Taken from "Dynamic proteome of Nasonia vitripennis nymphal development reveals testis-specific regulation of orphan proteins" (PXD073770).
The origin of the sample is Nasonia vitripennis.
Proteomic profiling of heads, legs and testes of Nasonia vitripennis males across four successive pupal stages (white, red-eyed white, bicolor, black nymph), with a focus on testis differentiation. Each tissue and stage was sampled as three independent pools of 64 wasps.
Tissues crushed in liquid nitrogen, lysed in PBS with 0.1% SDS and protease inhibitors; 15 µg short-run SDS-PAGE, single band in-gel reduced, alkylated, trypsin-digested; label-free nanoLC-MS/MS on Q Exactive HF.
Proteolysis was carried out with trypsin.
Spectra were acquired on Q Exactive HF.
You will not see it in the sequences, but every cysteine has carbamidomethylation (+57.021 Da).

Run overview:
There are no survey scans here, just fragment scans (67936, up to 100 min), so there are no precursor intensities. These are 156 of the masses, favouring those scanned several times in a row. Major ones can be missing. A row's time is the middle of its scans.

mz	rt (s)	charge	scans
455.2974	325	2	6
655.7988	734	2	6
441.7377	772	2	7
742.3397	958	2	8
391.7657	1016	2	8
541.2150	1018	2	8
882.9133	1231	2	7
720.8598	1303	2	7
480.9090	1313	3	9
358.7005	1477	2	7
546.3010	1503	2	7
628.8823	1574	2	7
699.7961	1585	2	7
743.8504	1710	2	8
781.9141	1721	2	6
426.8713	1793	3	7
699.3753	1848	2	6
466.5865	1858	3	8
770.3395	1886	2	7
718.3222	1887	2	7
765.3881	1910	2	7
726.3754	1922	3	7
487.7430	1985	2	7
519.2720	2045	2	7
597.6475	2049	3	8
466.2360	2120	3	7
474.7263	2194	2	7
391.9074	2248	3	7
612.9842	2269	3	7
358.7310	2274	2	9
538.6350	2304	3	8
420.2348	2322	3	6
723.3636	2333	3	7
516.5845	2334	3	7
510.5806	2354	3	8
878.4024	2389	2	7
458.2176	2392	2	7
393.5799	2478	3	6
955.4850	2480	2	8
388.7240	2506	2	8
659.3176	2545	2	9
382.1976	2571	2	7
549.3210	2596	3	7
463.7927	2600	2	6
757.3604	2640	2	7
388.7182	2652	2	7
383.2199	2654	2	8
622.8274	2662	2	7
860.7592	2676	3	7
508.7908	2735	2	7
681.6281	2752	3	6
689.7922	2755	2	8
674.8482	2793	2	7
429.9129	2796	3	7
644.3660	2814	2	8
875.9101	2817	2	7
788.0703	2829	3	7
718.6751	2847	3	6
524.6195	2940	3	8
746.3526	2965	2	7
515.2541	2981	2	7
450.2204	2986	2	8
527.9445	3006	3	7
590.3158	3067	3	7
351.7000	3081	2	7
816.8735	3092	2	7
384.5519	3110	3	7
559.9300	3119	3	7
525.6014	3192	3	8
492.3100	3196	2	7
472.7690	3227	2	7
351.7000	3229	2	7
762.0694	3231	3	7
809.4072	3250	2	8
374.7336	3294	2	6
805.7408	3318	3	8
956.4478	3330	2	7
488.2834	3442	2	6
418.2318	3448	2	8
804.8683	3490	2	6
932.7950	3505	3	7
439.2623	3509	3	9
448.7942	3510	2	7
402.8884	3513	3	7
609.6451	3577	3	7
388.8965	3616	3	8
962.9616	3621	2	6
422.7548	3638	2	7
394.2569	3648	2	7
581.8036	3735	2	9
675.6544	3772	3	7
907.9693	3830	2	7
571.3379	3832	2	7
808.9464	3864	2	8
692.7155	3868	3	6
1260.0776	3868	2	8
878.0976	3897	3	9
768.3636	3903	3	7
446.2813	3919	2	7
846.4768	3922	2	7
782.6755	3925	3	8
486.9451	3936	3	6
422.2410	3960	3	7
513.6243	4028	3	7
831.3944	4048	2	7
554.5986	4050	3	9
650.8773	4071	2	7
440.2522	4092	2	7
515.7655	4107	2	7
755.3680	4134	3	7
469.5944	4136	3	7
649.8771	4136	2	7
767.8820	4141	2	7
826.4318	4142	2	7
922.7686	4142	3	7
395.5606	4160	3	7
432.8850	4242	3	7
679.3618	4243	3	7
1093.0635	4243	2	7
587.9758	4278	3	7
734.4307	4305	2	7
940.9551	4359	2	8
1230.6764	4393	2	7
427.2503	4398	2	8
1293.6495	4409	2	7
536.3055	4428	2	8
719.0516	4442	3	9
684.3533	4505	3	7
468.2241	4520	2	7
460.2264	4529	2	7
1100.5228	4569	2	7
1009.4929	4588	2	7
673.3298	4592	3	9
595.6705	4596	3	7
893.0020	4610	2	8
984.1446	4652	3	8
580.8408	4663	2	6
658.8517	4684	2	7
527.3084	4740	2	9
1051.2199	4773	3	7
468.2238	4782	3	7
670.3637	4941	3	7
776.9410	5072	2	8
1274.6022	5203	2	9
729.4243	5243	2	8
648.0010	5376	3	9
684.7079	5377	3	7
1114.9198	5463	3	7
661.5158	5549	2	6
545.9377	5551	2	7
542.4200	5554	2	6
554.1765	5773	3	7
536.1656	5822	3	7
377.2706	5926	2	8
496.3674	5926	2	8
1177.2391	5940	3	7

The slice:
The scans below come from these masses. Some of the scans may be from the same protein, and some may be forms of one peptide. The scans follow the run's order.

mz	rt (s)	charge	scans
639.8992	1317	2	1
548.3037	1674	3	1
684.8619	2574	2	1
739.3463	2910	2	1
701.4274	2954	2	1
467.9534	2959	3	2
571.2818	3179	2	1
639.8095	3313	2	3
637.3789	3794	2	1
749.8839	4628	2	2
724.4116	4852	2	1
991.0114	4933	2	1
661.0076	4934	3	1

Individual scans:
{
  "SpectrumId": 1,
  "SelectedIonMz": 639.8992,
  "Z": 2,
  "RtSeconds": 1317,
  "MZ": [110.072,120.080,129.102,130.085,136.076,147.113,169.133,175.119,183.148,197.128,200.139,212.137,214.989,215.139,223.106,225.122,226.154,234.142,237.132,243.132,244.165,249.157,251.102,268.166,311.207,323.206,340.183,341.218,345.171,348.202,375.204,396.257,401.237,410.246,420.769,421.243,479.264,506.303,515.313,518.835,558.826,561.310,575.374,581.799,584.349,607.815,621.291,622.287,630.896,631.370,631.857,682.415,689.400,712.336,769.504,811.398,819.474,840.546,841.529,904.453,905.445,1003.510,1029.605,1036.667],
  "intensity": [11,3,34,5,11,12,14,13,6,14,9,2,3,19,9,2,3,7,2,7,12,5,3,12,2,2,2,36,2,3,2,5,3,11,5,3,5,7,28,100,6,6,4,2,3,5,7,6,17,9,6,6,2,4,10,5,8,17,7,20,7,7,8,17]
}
Top hit: ELPVAKPIKGAR
Est. probability: 99%
Source protein: Cytoplasmic aconitate hydratase (A0A7M7TAC9)
What each peak is: {"y1+": 175.12, "a2+": 215.14, "b2-H2O+": 225.12, "b2+": 243.13, "internal PVA": 268.17, "b3+": 340.18, "internal PVAK": 396.26, "y8++": 420.77, "b4-H2O+": 421.24, "y10++": 518.84, "y11++": 575.37, "p-H2O++": 630.90, "y7+": 769.50, "y8+": 840.55, "y10+": 1036.67}

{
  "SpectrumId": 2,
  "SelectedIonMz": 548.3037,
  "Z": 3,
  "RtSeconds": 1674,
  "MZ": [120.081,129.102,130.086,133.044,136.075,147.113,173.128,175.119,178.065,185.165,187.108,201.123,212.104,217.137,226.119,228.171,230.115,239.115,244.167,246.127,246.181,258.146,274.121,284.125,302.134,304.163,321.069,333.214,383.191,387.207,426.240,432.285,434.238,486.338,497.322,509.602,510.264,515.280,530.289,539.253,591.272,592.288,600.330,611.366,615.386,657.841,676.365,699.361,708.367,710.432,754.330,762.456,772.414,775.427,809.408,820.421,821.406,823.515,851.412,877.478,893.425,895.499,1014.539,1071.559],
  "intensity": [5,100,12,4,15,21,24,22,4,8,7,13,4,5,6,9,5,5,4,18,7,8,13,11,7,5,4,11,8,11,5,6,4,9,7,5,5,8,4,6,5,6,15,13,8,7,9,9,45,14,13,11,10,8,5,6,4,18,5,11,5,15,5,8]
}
Top hit: VKTDKGHDFEVIVR
Est. probability: 99%
Source protein: Cytoplasmic aconitate hydratase (A0A7M7TAC9)
What each peak is: {"F immonium": 120.08, "y1+": 175.12, "b2+": 228.17, "y4+": 486.34, "y13+++": 515.28, "y10++": 600.33, "y5+": 615.39, "y11++": 657.84, "y12-H2O++": 699.36, "y12++": 708.37, "y6+": 762.46, "y13++": 772.41, "y7+": 877.48, "y8+": 1014.54, "y9+": 1071.56}

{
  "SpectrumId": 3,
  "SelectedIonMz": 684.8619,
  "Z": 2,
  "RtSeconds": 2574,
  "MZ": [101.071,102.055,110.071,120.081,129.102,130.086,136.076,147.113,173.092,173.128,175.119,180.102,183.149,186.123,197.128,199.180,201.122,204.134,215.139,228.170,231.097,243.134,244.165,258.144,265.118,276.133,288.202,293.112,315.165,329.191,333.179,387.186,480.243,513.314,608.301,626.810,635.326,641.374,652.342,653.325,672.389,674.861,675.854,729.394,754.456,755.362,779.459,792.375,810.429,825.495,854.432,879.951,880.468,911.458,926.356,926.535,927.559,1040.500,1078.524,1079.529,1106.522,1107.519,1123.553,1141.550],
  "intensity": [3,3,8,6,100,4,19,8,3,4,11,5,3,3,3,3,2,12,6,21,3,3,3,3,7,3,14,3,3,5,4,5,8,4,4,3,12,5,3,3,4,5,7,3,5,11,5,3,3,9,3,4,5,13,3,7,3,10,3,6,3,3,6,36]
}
Top hit: VKTEGVFQFEGK
Est. probability: 99%
Source protein: Cytoplasmic aconitate hydratase (A0A7M7TAC9)
What each peak is: {"Q immonium": 101.07, "E immonium": 102.06, "F immonium": 120.08, "y1-H2O+": 129.10, "y1-NH3+": 130.09, "y1+": 147.11, "y2-H2O+": 186.12, "y2+": 204.13, "b2+": 228.17, "y3-H2O+": 315.17, "y3+": 333.18, "internal TEGV": 387.19, "y4+": 480.24, "y5+": 608.30, "y11-NH3++": 626.81, "y11++": 635.33, "p-H2O++": 675.85, "y7+": 854.43, "y8+": 911.46, "y9+": 1040.50, "y10+": 1141.55}

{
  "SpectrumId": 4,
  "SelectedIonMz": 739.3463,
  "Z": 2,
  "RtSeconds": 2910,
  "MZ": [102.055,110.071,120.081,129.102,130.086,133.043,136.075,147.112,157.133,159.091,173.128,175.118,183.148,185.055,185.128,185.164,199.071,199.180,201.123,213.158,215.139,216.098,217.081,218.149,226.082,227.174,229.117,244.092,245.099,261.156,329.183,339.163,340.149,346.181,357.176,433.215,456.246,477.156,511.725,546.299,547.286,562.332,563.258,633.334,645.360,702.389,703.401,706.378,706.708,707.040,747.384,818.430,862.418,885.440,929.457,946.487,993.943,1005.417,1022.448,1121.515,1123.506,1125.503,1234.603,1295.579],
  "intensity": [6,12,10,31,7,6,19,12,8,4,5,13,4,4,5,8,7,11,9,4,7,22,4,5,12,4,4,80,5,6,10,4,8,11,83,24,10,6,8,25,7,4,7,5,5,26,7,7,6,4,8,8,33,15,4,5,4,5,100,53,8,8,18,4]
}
Top hit: NELVCCGVLSGNR
Est. probability: 99%
Source protein: Cytoplasmic aconitate hydratase (A0A7M7TAC9)
What each peak is: {"E immonium": 102.06, "C(cam) immonium": 133.04, "internal LS-CO": 173.13, "y1+": 175.12, "internal LV-CO": 185.16, "internal LS": 201.12, "internal LV": 213.16, "a2+": 216.10, "b2-H2O+": 226.08, "b2+": 244.09, "a3+": 329.18, "b3-H2O+": 339.16, "b3-NH3+": 340.15, "y3+": 346.18, "b3+": 357.18, "y4+": 433.22, "b4+": 456.25, "internal VCCG": 477.16, "y9++": 511.73, "y5+": 546.30, "y6+": 645.36, "y7+": 702.39, "y8+": 862.42, "y9-NH3+": 1005.42, "y9+": 1022.45, "y10+": 1121.52, "y11+": 1234.60}

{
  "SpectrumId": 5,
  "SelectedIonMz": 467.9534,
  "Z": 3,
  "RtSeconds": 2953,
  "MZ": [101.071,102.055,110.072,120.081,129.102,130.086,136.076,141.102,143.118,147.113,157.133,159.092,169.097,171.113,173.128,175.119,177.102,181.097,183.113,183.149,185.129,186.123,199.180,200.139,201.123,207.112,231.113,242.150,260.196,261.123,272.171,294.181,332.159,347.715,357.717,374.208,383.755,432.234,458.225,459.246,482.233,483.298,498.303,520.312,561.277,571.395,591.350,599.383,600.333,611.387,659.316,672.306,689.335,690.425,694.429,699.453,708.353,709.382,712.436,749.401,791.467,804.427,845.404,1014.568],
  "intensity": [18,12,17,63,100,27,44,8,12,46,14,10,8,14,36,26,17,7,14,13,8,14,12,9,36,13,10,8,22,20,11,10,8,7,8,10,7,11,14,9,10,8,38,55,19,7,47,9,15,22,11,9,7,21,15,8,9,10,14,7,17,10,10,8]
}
Top hit: KAVAAGLTVAPYIK
Est. probability: 99%
Source protein: Cytoplasmic aconitate hydratase (A0A7M7TAC9)
What each peak is: {"y1-H2O+": 129.10, "y1-NH3+": 130.09, "Y immonium": 136.08, "b3-H2O++": 141.10, "y1+": 147.11, "b2-NH3+": 183.11, "b2+": 200.14, "internal AVA": 242.15, "y2+": 260.20, "internal APY": 332.16, "b8-H2O++": 347.72, "internal PYI": 374.21, "b6+": 498.30, "y4+": 520.31, "y5+": 591.35, "b7+": 611.39, "b8-H2O+": 694.43, "b8+": 712.44, "y7+": 791.47}

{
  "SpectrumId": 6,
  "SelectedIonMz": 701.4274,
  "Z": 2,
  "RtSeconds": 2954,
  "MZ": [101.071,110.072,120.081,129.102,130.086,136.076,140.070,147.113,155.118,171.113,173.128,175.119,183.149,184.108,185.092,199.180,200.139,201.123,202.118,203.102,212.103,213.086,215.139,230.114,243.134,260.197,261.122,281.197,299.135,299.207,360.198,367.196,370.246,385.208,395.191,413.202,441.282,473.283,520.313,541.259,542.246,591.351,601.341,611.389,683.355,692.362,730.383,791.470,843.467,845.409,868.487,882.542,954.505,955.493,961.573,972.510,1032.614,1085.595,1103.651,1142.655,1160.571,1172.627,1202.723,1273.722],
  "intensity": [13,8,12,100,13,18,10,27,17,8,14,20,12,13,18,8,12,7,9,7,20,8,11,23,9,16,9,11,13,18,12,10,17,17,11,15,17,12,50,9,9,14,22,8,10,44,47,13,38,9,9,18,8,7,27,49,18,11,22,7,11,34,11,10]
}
Same neutral mass as scan 5, at another charge and at about the same time. The peaks in common include that scan's b2+, b7+, y1+, y2+, y4+, y5+ and y7+.
Top hit: KAVAAGLTVAPYIK
Est. probability: 99%
Source protein: Cytoplasmic aconitate hydratase (A0A7M7TAC9)
What each peak is: {"y1-H2O+": 129.10, "y1-NH3+": 130.09, "Y immonium": 136.08, "y1+": 147.11, "b2+": 200.14, "y2+": 260.20, "b3-H2O+": 281.20, "b3+": 299.21, "b4+": 370.25, "b5+": 441.28, "y4+": 520.31, "y5+": 591.35, "b7+": 611.39, "y7+": 791.47, "b10+": 882.54, "y9+": 961.57, "y10+": 1032.61, "y11+": 1103.65, "b12+": 1142.66, "y12+": 1202.72}
Apparently also in the isolation window: QTSIEIEQLNAR (2+), giving y1+ 175.12, b2+ 230.11, y3+ 360.20, y4+ 473.28, y5+ 601.34, y6+ 730.38, y7+ 843.47, y8+ 972.51, y9+ 1085.60, y10+ 1172.63

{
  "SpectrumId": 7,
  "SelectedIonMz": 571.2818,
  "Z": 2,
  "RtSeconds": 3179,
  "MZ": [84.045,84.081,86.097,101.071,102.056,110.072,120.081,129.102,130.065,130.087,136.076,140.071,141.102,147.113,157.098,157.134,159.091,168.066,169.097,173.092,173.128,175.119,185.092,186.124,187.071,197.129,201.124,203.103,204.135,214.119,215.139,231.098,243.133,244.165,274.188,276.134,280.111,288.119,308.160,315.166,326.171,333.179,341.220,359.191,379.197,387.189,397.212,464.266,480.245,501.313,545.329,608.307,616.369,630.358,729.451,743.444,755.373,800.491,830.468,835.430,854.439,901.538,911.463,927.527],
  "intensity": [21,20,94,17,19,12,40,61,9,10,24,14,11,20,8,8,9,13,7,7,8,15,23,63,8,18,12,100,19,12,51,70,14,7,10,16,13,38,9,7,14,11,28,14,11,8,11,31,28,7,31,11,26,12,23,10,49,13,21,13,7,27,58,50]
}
Against scan 3, the neutral mass is about 227.16 Da lighter. Shared peaks include scan 3's y1+, y2+, y3+, y4+, y5+, y7+ and y8+.
Top hit: TEGVFQFEGK
Est. probability: 99%
Source protein: Cytoplasmic aconitate hydratase (A0A7M7TAC9)
What each peak is: {"E-H2O immonium": 84.05, "K-NH3 immonium": 84.08, "Q immonium": 101.07, "E immonium": 102.06, "F immonium": 120.08, "y1-H2O+": 129.10, "y1-NH3+": 130.09, "y1+": 147.11, "y2-H2O+": 186.12, "a2+": 203.10, "y2+": 204.14, "b2+": 231.10, "b3+": 288.12, "y3-H2O+": 315.17, "y3+": 333.18, "a4+": 359.19, "b4+": 387.19, "y4+": 480.25, "y5+": 608.31, "y6+": 755.37, "y7+": 854.44, "y8+": 911.46}

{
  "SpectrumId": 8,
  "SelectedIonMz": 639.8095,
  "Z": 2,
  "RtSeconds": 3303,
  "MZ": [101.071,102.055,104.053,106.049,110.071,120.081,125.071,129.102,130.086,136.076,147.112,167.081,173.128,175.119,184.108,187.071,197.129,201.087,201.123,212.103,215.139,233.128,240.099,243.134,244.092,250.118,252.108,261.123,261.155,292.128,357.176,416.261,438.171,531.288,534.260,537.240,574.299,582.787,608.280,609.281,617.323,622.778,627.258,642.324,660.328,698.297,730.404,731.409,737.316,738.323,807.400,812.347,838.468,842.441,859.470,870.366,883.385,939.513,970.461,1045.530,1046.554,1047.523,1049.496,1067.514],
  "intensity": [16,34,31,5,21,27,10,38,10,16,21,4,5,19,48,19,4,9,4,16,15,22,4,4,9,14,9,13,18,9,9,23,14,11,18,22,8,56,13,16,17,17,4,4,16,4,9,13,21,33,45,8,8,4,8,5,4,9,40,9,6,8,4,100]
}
Top hit: NPPYFEDLQR
Est. probability: 99%
Source protein: Cytoplasmic aconitate hydratase (A0A7M7TAC9)
What each peak is: {"Q immonium": 101.07, "E immonium": 102.06, "F immonium": 120.08, "Y immonium": 136.08, "y1+": 175.12, "a2+": 184.11, "b2+": 212.10, "internal PY-CO": 233.13, "internal PY": 261.12, "b3-NH3+": 292.13, "internal DLQ": 357.18, "y3+": 416.26, "y4+": 531.29, "y8++": 534.26, "y9++": 582.79, "y5-H2O+": 642.32, "y5+": 660.33, "y6+": 807.40, "y7+": 970.46, "y8-H2O+": 1049.50, "y8+": 1067.51}

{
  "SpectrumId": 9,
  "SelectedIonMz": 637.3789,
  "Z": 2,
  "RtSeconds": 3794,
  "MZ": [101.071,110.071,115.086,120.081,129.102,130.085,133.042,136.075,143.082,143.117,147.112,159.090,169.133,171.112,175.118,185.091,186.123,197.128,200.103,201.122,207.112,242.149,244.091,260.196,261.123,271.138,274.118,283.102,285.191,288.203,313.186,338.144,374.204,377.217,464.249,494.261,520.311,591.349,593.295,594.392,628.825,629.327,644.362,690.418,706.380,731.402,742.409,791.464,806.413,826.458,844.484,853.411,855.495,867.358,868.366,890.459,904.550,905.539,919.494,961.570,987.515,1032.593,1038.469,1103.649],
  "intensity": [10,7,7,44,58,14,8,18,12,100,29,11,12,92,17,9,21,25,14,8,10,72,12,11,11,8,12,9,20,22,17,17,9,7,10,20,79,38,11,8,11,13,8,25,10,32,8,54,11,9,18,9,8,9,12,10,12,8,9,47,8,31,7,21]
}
Compared with scan 5, this peptide measures about 128.10 Da lighter. Shared peaks include scan 5's y1+, y2+, y4+, y5+ and y7+.
Top hit: AVAAGLTVAPYIK
Est. probability: 99%
Source protein: Cytoplasmic aconitate hydratase (A0A7M7TAC9)
What each peak is: {"internal AA-CO": 115.09, "y1-H2O+": 129.10, "y1-NH3+": 130.09, "Y immonium": 136.08, "internal AA": 143.08, "a2+": 143.12, "y1+": 147.11, "b2+": 171.11, "internal AAG": 200.10, "internal TV": 201.12, "b3+": 242.15, "y2+": 260.20, "internal PY": 261.12, "a4+": 285.19, "b4+": 313.19, "internal PYI": 374.20, "y4+": 520.31, "y5+": 591.35, "y6+": 690.42, "y7+": 791.46, "y8+": 904.55, "y9+": 961.57, "y11+": 1103.65}

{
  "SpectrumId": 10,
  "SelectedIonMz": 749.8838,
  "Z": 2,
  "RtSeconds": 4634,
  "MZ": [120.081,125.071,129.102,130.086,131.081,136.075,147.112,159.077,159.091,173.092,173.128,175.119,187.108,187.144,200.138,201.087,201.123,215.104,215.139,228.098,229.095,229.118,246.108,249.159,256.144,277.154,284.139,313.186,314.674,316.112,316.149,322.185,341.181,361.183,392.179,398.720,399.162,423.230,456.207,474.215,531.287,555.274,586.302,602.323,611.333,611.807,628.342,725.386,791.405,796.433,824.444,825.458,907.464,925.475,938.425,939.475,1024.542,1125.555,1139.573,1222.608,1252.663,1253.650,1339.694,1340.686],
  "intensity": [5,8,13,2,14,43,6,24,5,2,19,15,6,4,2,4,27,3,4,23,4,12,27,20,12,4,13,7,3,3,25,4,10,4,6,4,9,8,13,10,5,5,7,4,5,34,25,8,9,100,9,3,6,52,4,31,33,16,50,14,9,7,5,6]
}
Top hit: LYPWDVNSTYIK
Est. probability: 99%
Source protein: Cytoplasmic aconitate hydratase (A0A7M7TAC9)
What each peak is: {"y1-H2O+": 129.10, "y1-NH3+": 130.09, "Y immonium": 136.08, "y1+": 147.11, "W immonium": 159.09, "a2+": 249.16, "b2+": 277.15, "internal PWD": 399.16, "y5+": 611.33, "y10++": 611.81, "y6+": 725.39, "y7+": 824.44, "y8+": 939.48, "y9+": 1125.56, "y10+": 1222.61}
Apparently also in the isolation window: DLYANNVLSGGTTM(ox)YPGIADR (3+), giving y1+ 175.12, b2+ 229.12, y3+ 361.18, b3+ 392.18, y5+ 531.29, y6+ 628.34, y7+ 791.41

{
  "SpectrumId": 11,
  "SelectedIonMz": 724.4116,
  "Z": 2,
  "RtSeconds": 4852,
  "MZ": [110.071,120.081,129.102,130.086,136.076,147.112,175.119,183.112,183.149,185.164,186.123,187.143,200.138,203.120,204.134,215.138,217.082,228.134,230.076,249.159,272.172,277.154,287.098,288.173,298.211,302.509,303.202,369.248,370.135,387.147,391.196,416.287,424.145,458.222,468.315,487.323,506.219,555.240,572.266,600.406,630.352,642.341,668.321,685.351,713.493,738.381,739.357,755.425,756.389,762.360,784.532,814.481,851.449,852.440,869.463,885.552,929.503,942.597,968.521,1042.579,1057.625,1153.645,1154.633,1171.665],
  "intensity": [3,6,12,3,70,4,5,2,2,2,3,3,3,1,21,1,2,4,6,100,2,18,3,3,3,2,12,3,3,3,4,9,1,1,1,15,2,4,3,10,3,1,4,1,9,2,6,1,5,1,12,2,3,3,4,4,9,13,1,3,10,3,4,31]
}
Top hit: YINDGTALIALVGK
Est. probability: 99%
Source protein: Cytoplasmic aconitate hydratase (A0A7M7TAC9)
What each peak is: {"y1-H2O+": 129.10, "y1-NH3+": 130.09, "Y immonium": 136.08, "y1+": 147.11, "y2-H2O+": 186.12, "internal IN-CO": 200.14, "y2+": 204.13, "internal IN": 228.13, "internal ND": 230.08, "a2+": 249.16, "b2+": 277.15, "internal NDG": 287.10, "internal ALI": 298.21, "y3+": 303.20, "internal ALIA": 369.25, "b3+": 391.20, "y4+": 416.29, "y5+": 487.32, "b4+": 506.22, "y6+": 600.41, "y7+": 713.49, "y8+": 784.53, "y10+": 942.60, "y11+": 1057.63, "y12-H2O+": 1153.65, "y12-NH3+": 1154.63, "y12+": 1171.67}

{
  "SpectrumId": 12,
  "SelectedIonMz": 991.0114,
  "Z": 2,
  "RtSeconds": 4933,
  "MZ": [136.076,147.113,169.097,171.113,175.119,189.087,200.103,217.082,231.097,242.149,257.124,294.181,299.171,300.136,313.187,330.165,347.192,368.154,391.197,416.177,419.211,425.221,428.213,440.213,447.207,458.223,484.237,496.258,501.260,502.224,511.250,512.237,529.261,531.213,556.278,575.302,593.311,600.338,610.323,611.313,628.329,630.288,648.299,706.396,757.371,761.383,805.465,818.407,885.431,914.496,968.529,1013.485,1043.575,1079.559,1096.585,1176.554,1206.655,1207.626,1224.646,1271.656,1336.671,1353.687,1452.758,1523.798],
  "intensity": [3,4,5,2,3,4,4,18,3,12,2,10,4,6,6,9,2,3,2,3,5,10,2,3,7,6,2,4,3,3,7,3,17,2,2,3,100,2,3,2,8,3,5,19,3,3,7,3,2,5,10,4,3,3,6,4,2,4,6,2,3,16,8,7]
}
Top hit: SEIQAVEQQYVIPAMFK
Est. probability: 99%
Source protein: Cytoplasmic aconitate hydratase (A0A7M7TAC9)
What each peak is: {"Y immonium": 136.08, "y1+": 147.11, "internal PA": 169.10, "internal AV": 171.11, "a2+": 189.09, "internal QA": 200.10, "b2+": 217.08, "internal IQ": 242.15, "internal QQ": 257.12, "y2+": 294.18, "internal QAV": 299.17, "internal PAM": 300.14, "internal IQA": 313.19, "b3+": 330.17, "internal QYV": 391.20, "y3+": 425.22, "internal QAVE": 428.21, "b4-H2O+": 440.21, "internal PAMF": 447.21, "b4+": 458.22, "y4+": 496.26, "b5-H2O+": 511.25, "b5-NH3+": 512.24, "b5+": 529.26, "y5+": 593.31, "a6+": 600.34, "b6-H2O+": 610.32, "b6+": 628.33, "y6+": 706.40, "b7+": 757.37, "y7+": 805.47, "b8+": 885.43, "y8+": 968.53, "b9+": 1013.49, "y9-NH3+": 1079.56, "y9+": 1096.59, "b10+": 1176.55, "y10-NH3+": 1207.63, "y10+": 1224.65, "y11-NH3+": 1336.67, "y11+": 1353.69, "y12+": 1452.76, "y13+": 1523.80}

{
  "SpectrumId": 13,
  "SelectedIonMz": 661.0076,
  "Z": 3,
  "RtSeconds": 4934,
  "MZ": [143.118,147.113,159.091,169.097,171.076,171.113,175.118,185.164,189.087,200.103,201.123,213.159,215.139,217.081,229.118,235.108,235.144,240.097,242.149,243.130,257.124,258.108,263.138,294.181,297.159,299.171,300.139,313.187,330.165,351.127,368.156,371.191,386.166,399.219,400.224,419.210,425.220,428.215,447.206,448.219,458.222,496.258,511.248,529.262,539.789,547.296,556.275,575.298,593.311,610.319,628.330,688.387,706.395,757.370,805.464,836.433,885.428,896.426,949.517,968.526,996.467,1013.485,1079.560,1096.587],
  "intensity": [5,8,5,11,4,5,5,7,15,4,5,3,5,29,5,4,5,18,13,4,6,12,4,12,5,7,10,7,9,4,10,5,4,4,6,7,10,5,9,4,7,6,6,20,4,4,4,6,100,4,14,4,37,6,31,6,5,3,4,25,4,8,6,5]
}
The same neutral mass as scan 12, at another charge and at about the same time. The peaks in common include that scan's y2+, y3+, y4+, y5+, y6+, y7+, y8+ and y9+.
Top hit: SEIQAVEQQYVIPAMFK
Est. probability: 99%
Source protein: Cytoplasmic aconitate hydratase (A0A7M7TAC9)
What each peak is: {"internal AV-CO": 143.12, "y1+": 147.11, "internal PA": 169.10, "internal AV": 171.11, "internal VI-CO": 185.16, "a2+": 189.09, "internal QA": 200.10, "internal VE-CO": 201.12, "internal VI": 213.16, "b2+": 217.08, "internal VE": 229.12, "internal YV-CO": 235.14, "internal EQ-H2O": 240.10, "internal IQ": 242.15, "internal QQ": 257.12, "internal EQ": 258.11, "internal YV": 263.14, "y2+": 294.18, "y5++": 297.16, "internal QAV": 299.17, "internal PAM": 300.14, "internal IQA": 313.19, "b3+": 330.17, "internal EQQ-H2O": 368.16, "internal EIQ": 371.19, "internal EQQ": 386.17, "y3+": 425.22, "internal QAVE": 428.22, "internal PAMF": 447.21, "b4+": 458.22, "y4+": 496.26, "b5-H2O+": 511.25, "b5+": 529.26, "y5+": 593.31, "b6-H2O+": 610.32, "b6+": 628.33, "y6+": 706.40, "b7+": 757.37, "y7+": 805.46, "b8+": 885.43, "y8+": 968.53, "b9-NH3+": 996.47, "b9+": 1013.49, "y9-NH3+": 1079.56, "y9+": 1096.59}

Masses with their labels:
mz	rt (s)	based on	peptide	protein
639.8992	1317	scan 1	ELPVAKPIKGAR	Cytoplasmic aconitate hydratase (A0A7M7TAC9)
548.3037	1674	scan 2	VKTDKGHDFEVIVR	Cytoplasmic aconitate hydratase (A0A7M7TAC9)
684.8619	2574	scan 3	VKTEGVFQFEGK	Cytoplasmic aconitate hydratase (A0A7M7TAC9)
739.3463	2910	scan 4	NELVCCGVLSGNR	Cytoplasmic aconitate hydratase (A0A7M7TAC9)
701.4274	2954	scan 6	KAVAAGLTVAPYIK	Cytoplasmic aconitate hydratase (A0A7M7TAC9)
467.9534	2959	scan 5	KAVAAGLTVAPYIK	Cytoplasmic aconitate hydratase (A0A7M7TAC9)
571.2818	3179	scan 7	TEGVFQFEGK	Cytoplasmic aconitate hydratase (A0A7M7TAC9)
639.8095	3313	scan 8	NPPYFEDLQR	Cytoplasmic aconitate hydratase (A0A7M7TAC9)
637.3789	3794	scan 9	AVAAGLTVAPYIK	Cytoplasmic aconitate hydratase (A0A7M7TAC9)
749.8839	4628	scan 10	LYPWDVNSTYIK	Cytoplasmic aconitate hydratase (A0A7M7TAC9)
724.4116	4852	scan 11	YINDGTALIALVGK	Cytoplasmic aconitate hydratase (A0A7M7TAC9)
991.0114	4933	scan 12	SEIQAVEQQYVIPAMFK	Cytoplasmic aconitate hydratase (A0A7M7TAC9)
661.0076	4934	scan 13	SEIQAVEQQYVIPAMFK	Cytoplasmic aconitate hydratase (A0A7M7TAC9)

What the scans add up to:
- Scans 1, 2, 3, 4, 5, 6, 7, 8, 9, 10, 11, 12 and 13: 11 peptides of Cytoplasmic aconitate hydratase (A0A7M7TAC9). These scans cover residues 412-423, 458-471, 527-539, 597-613, 636-669, 762-775 and 854-867 of its 891 residues.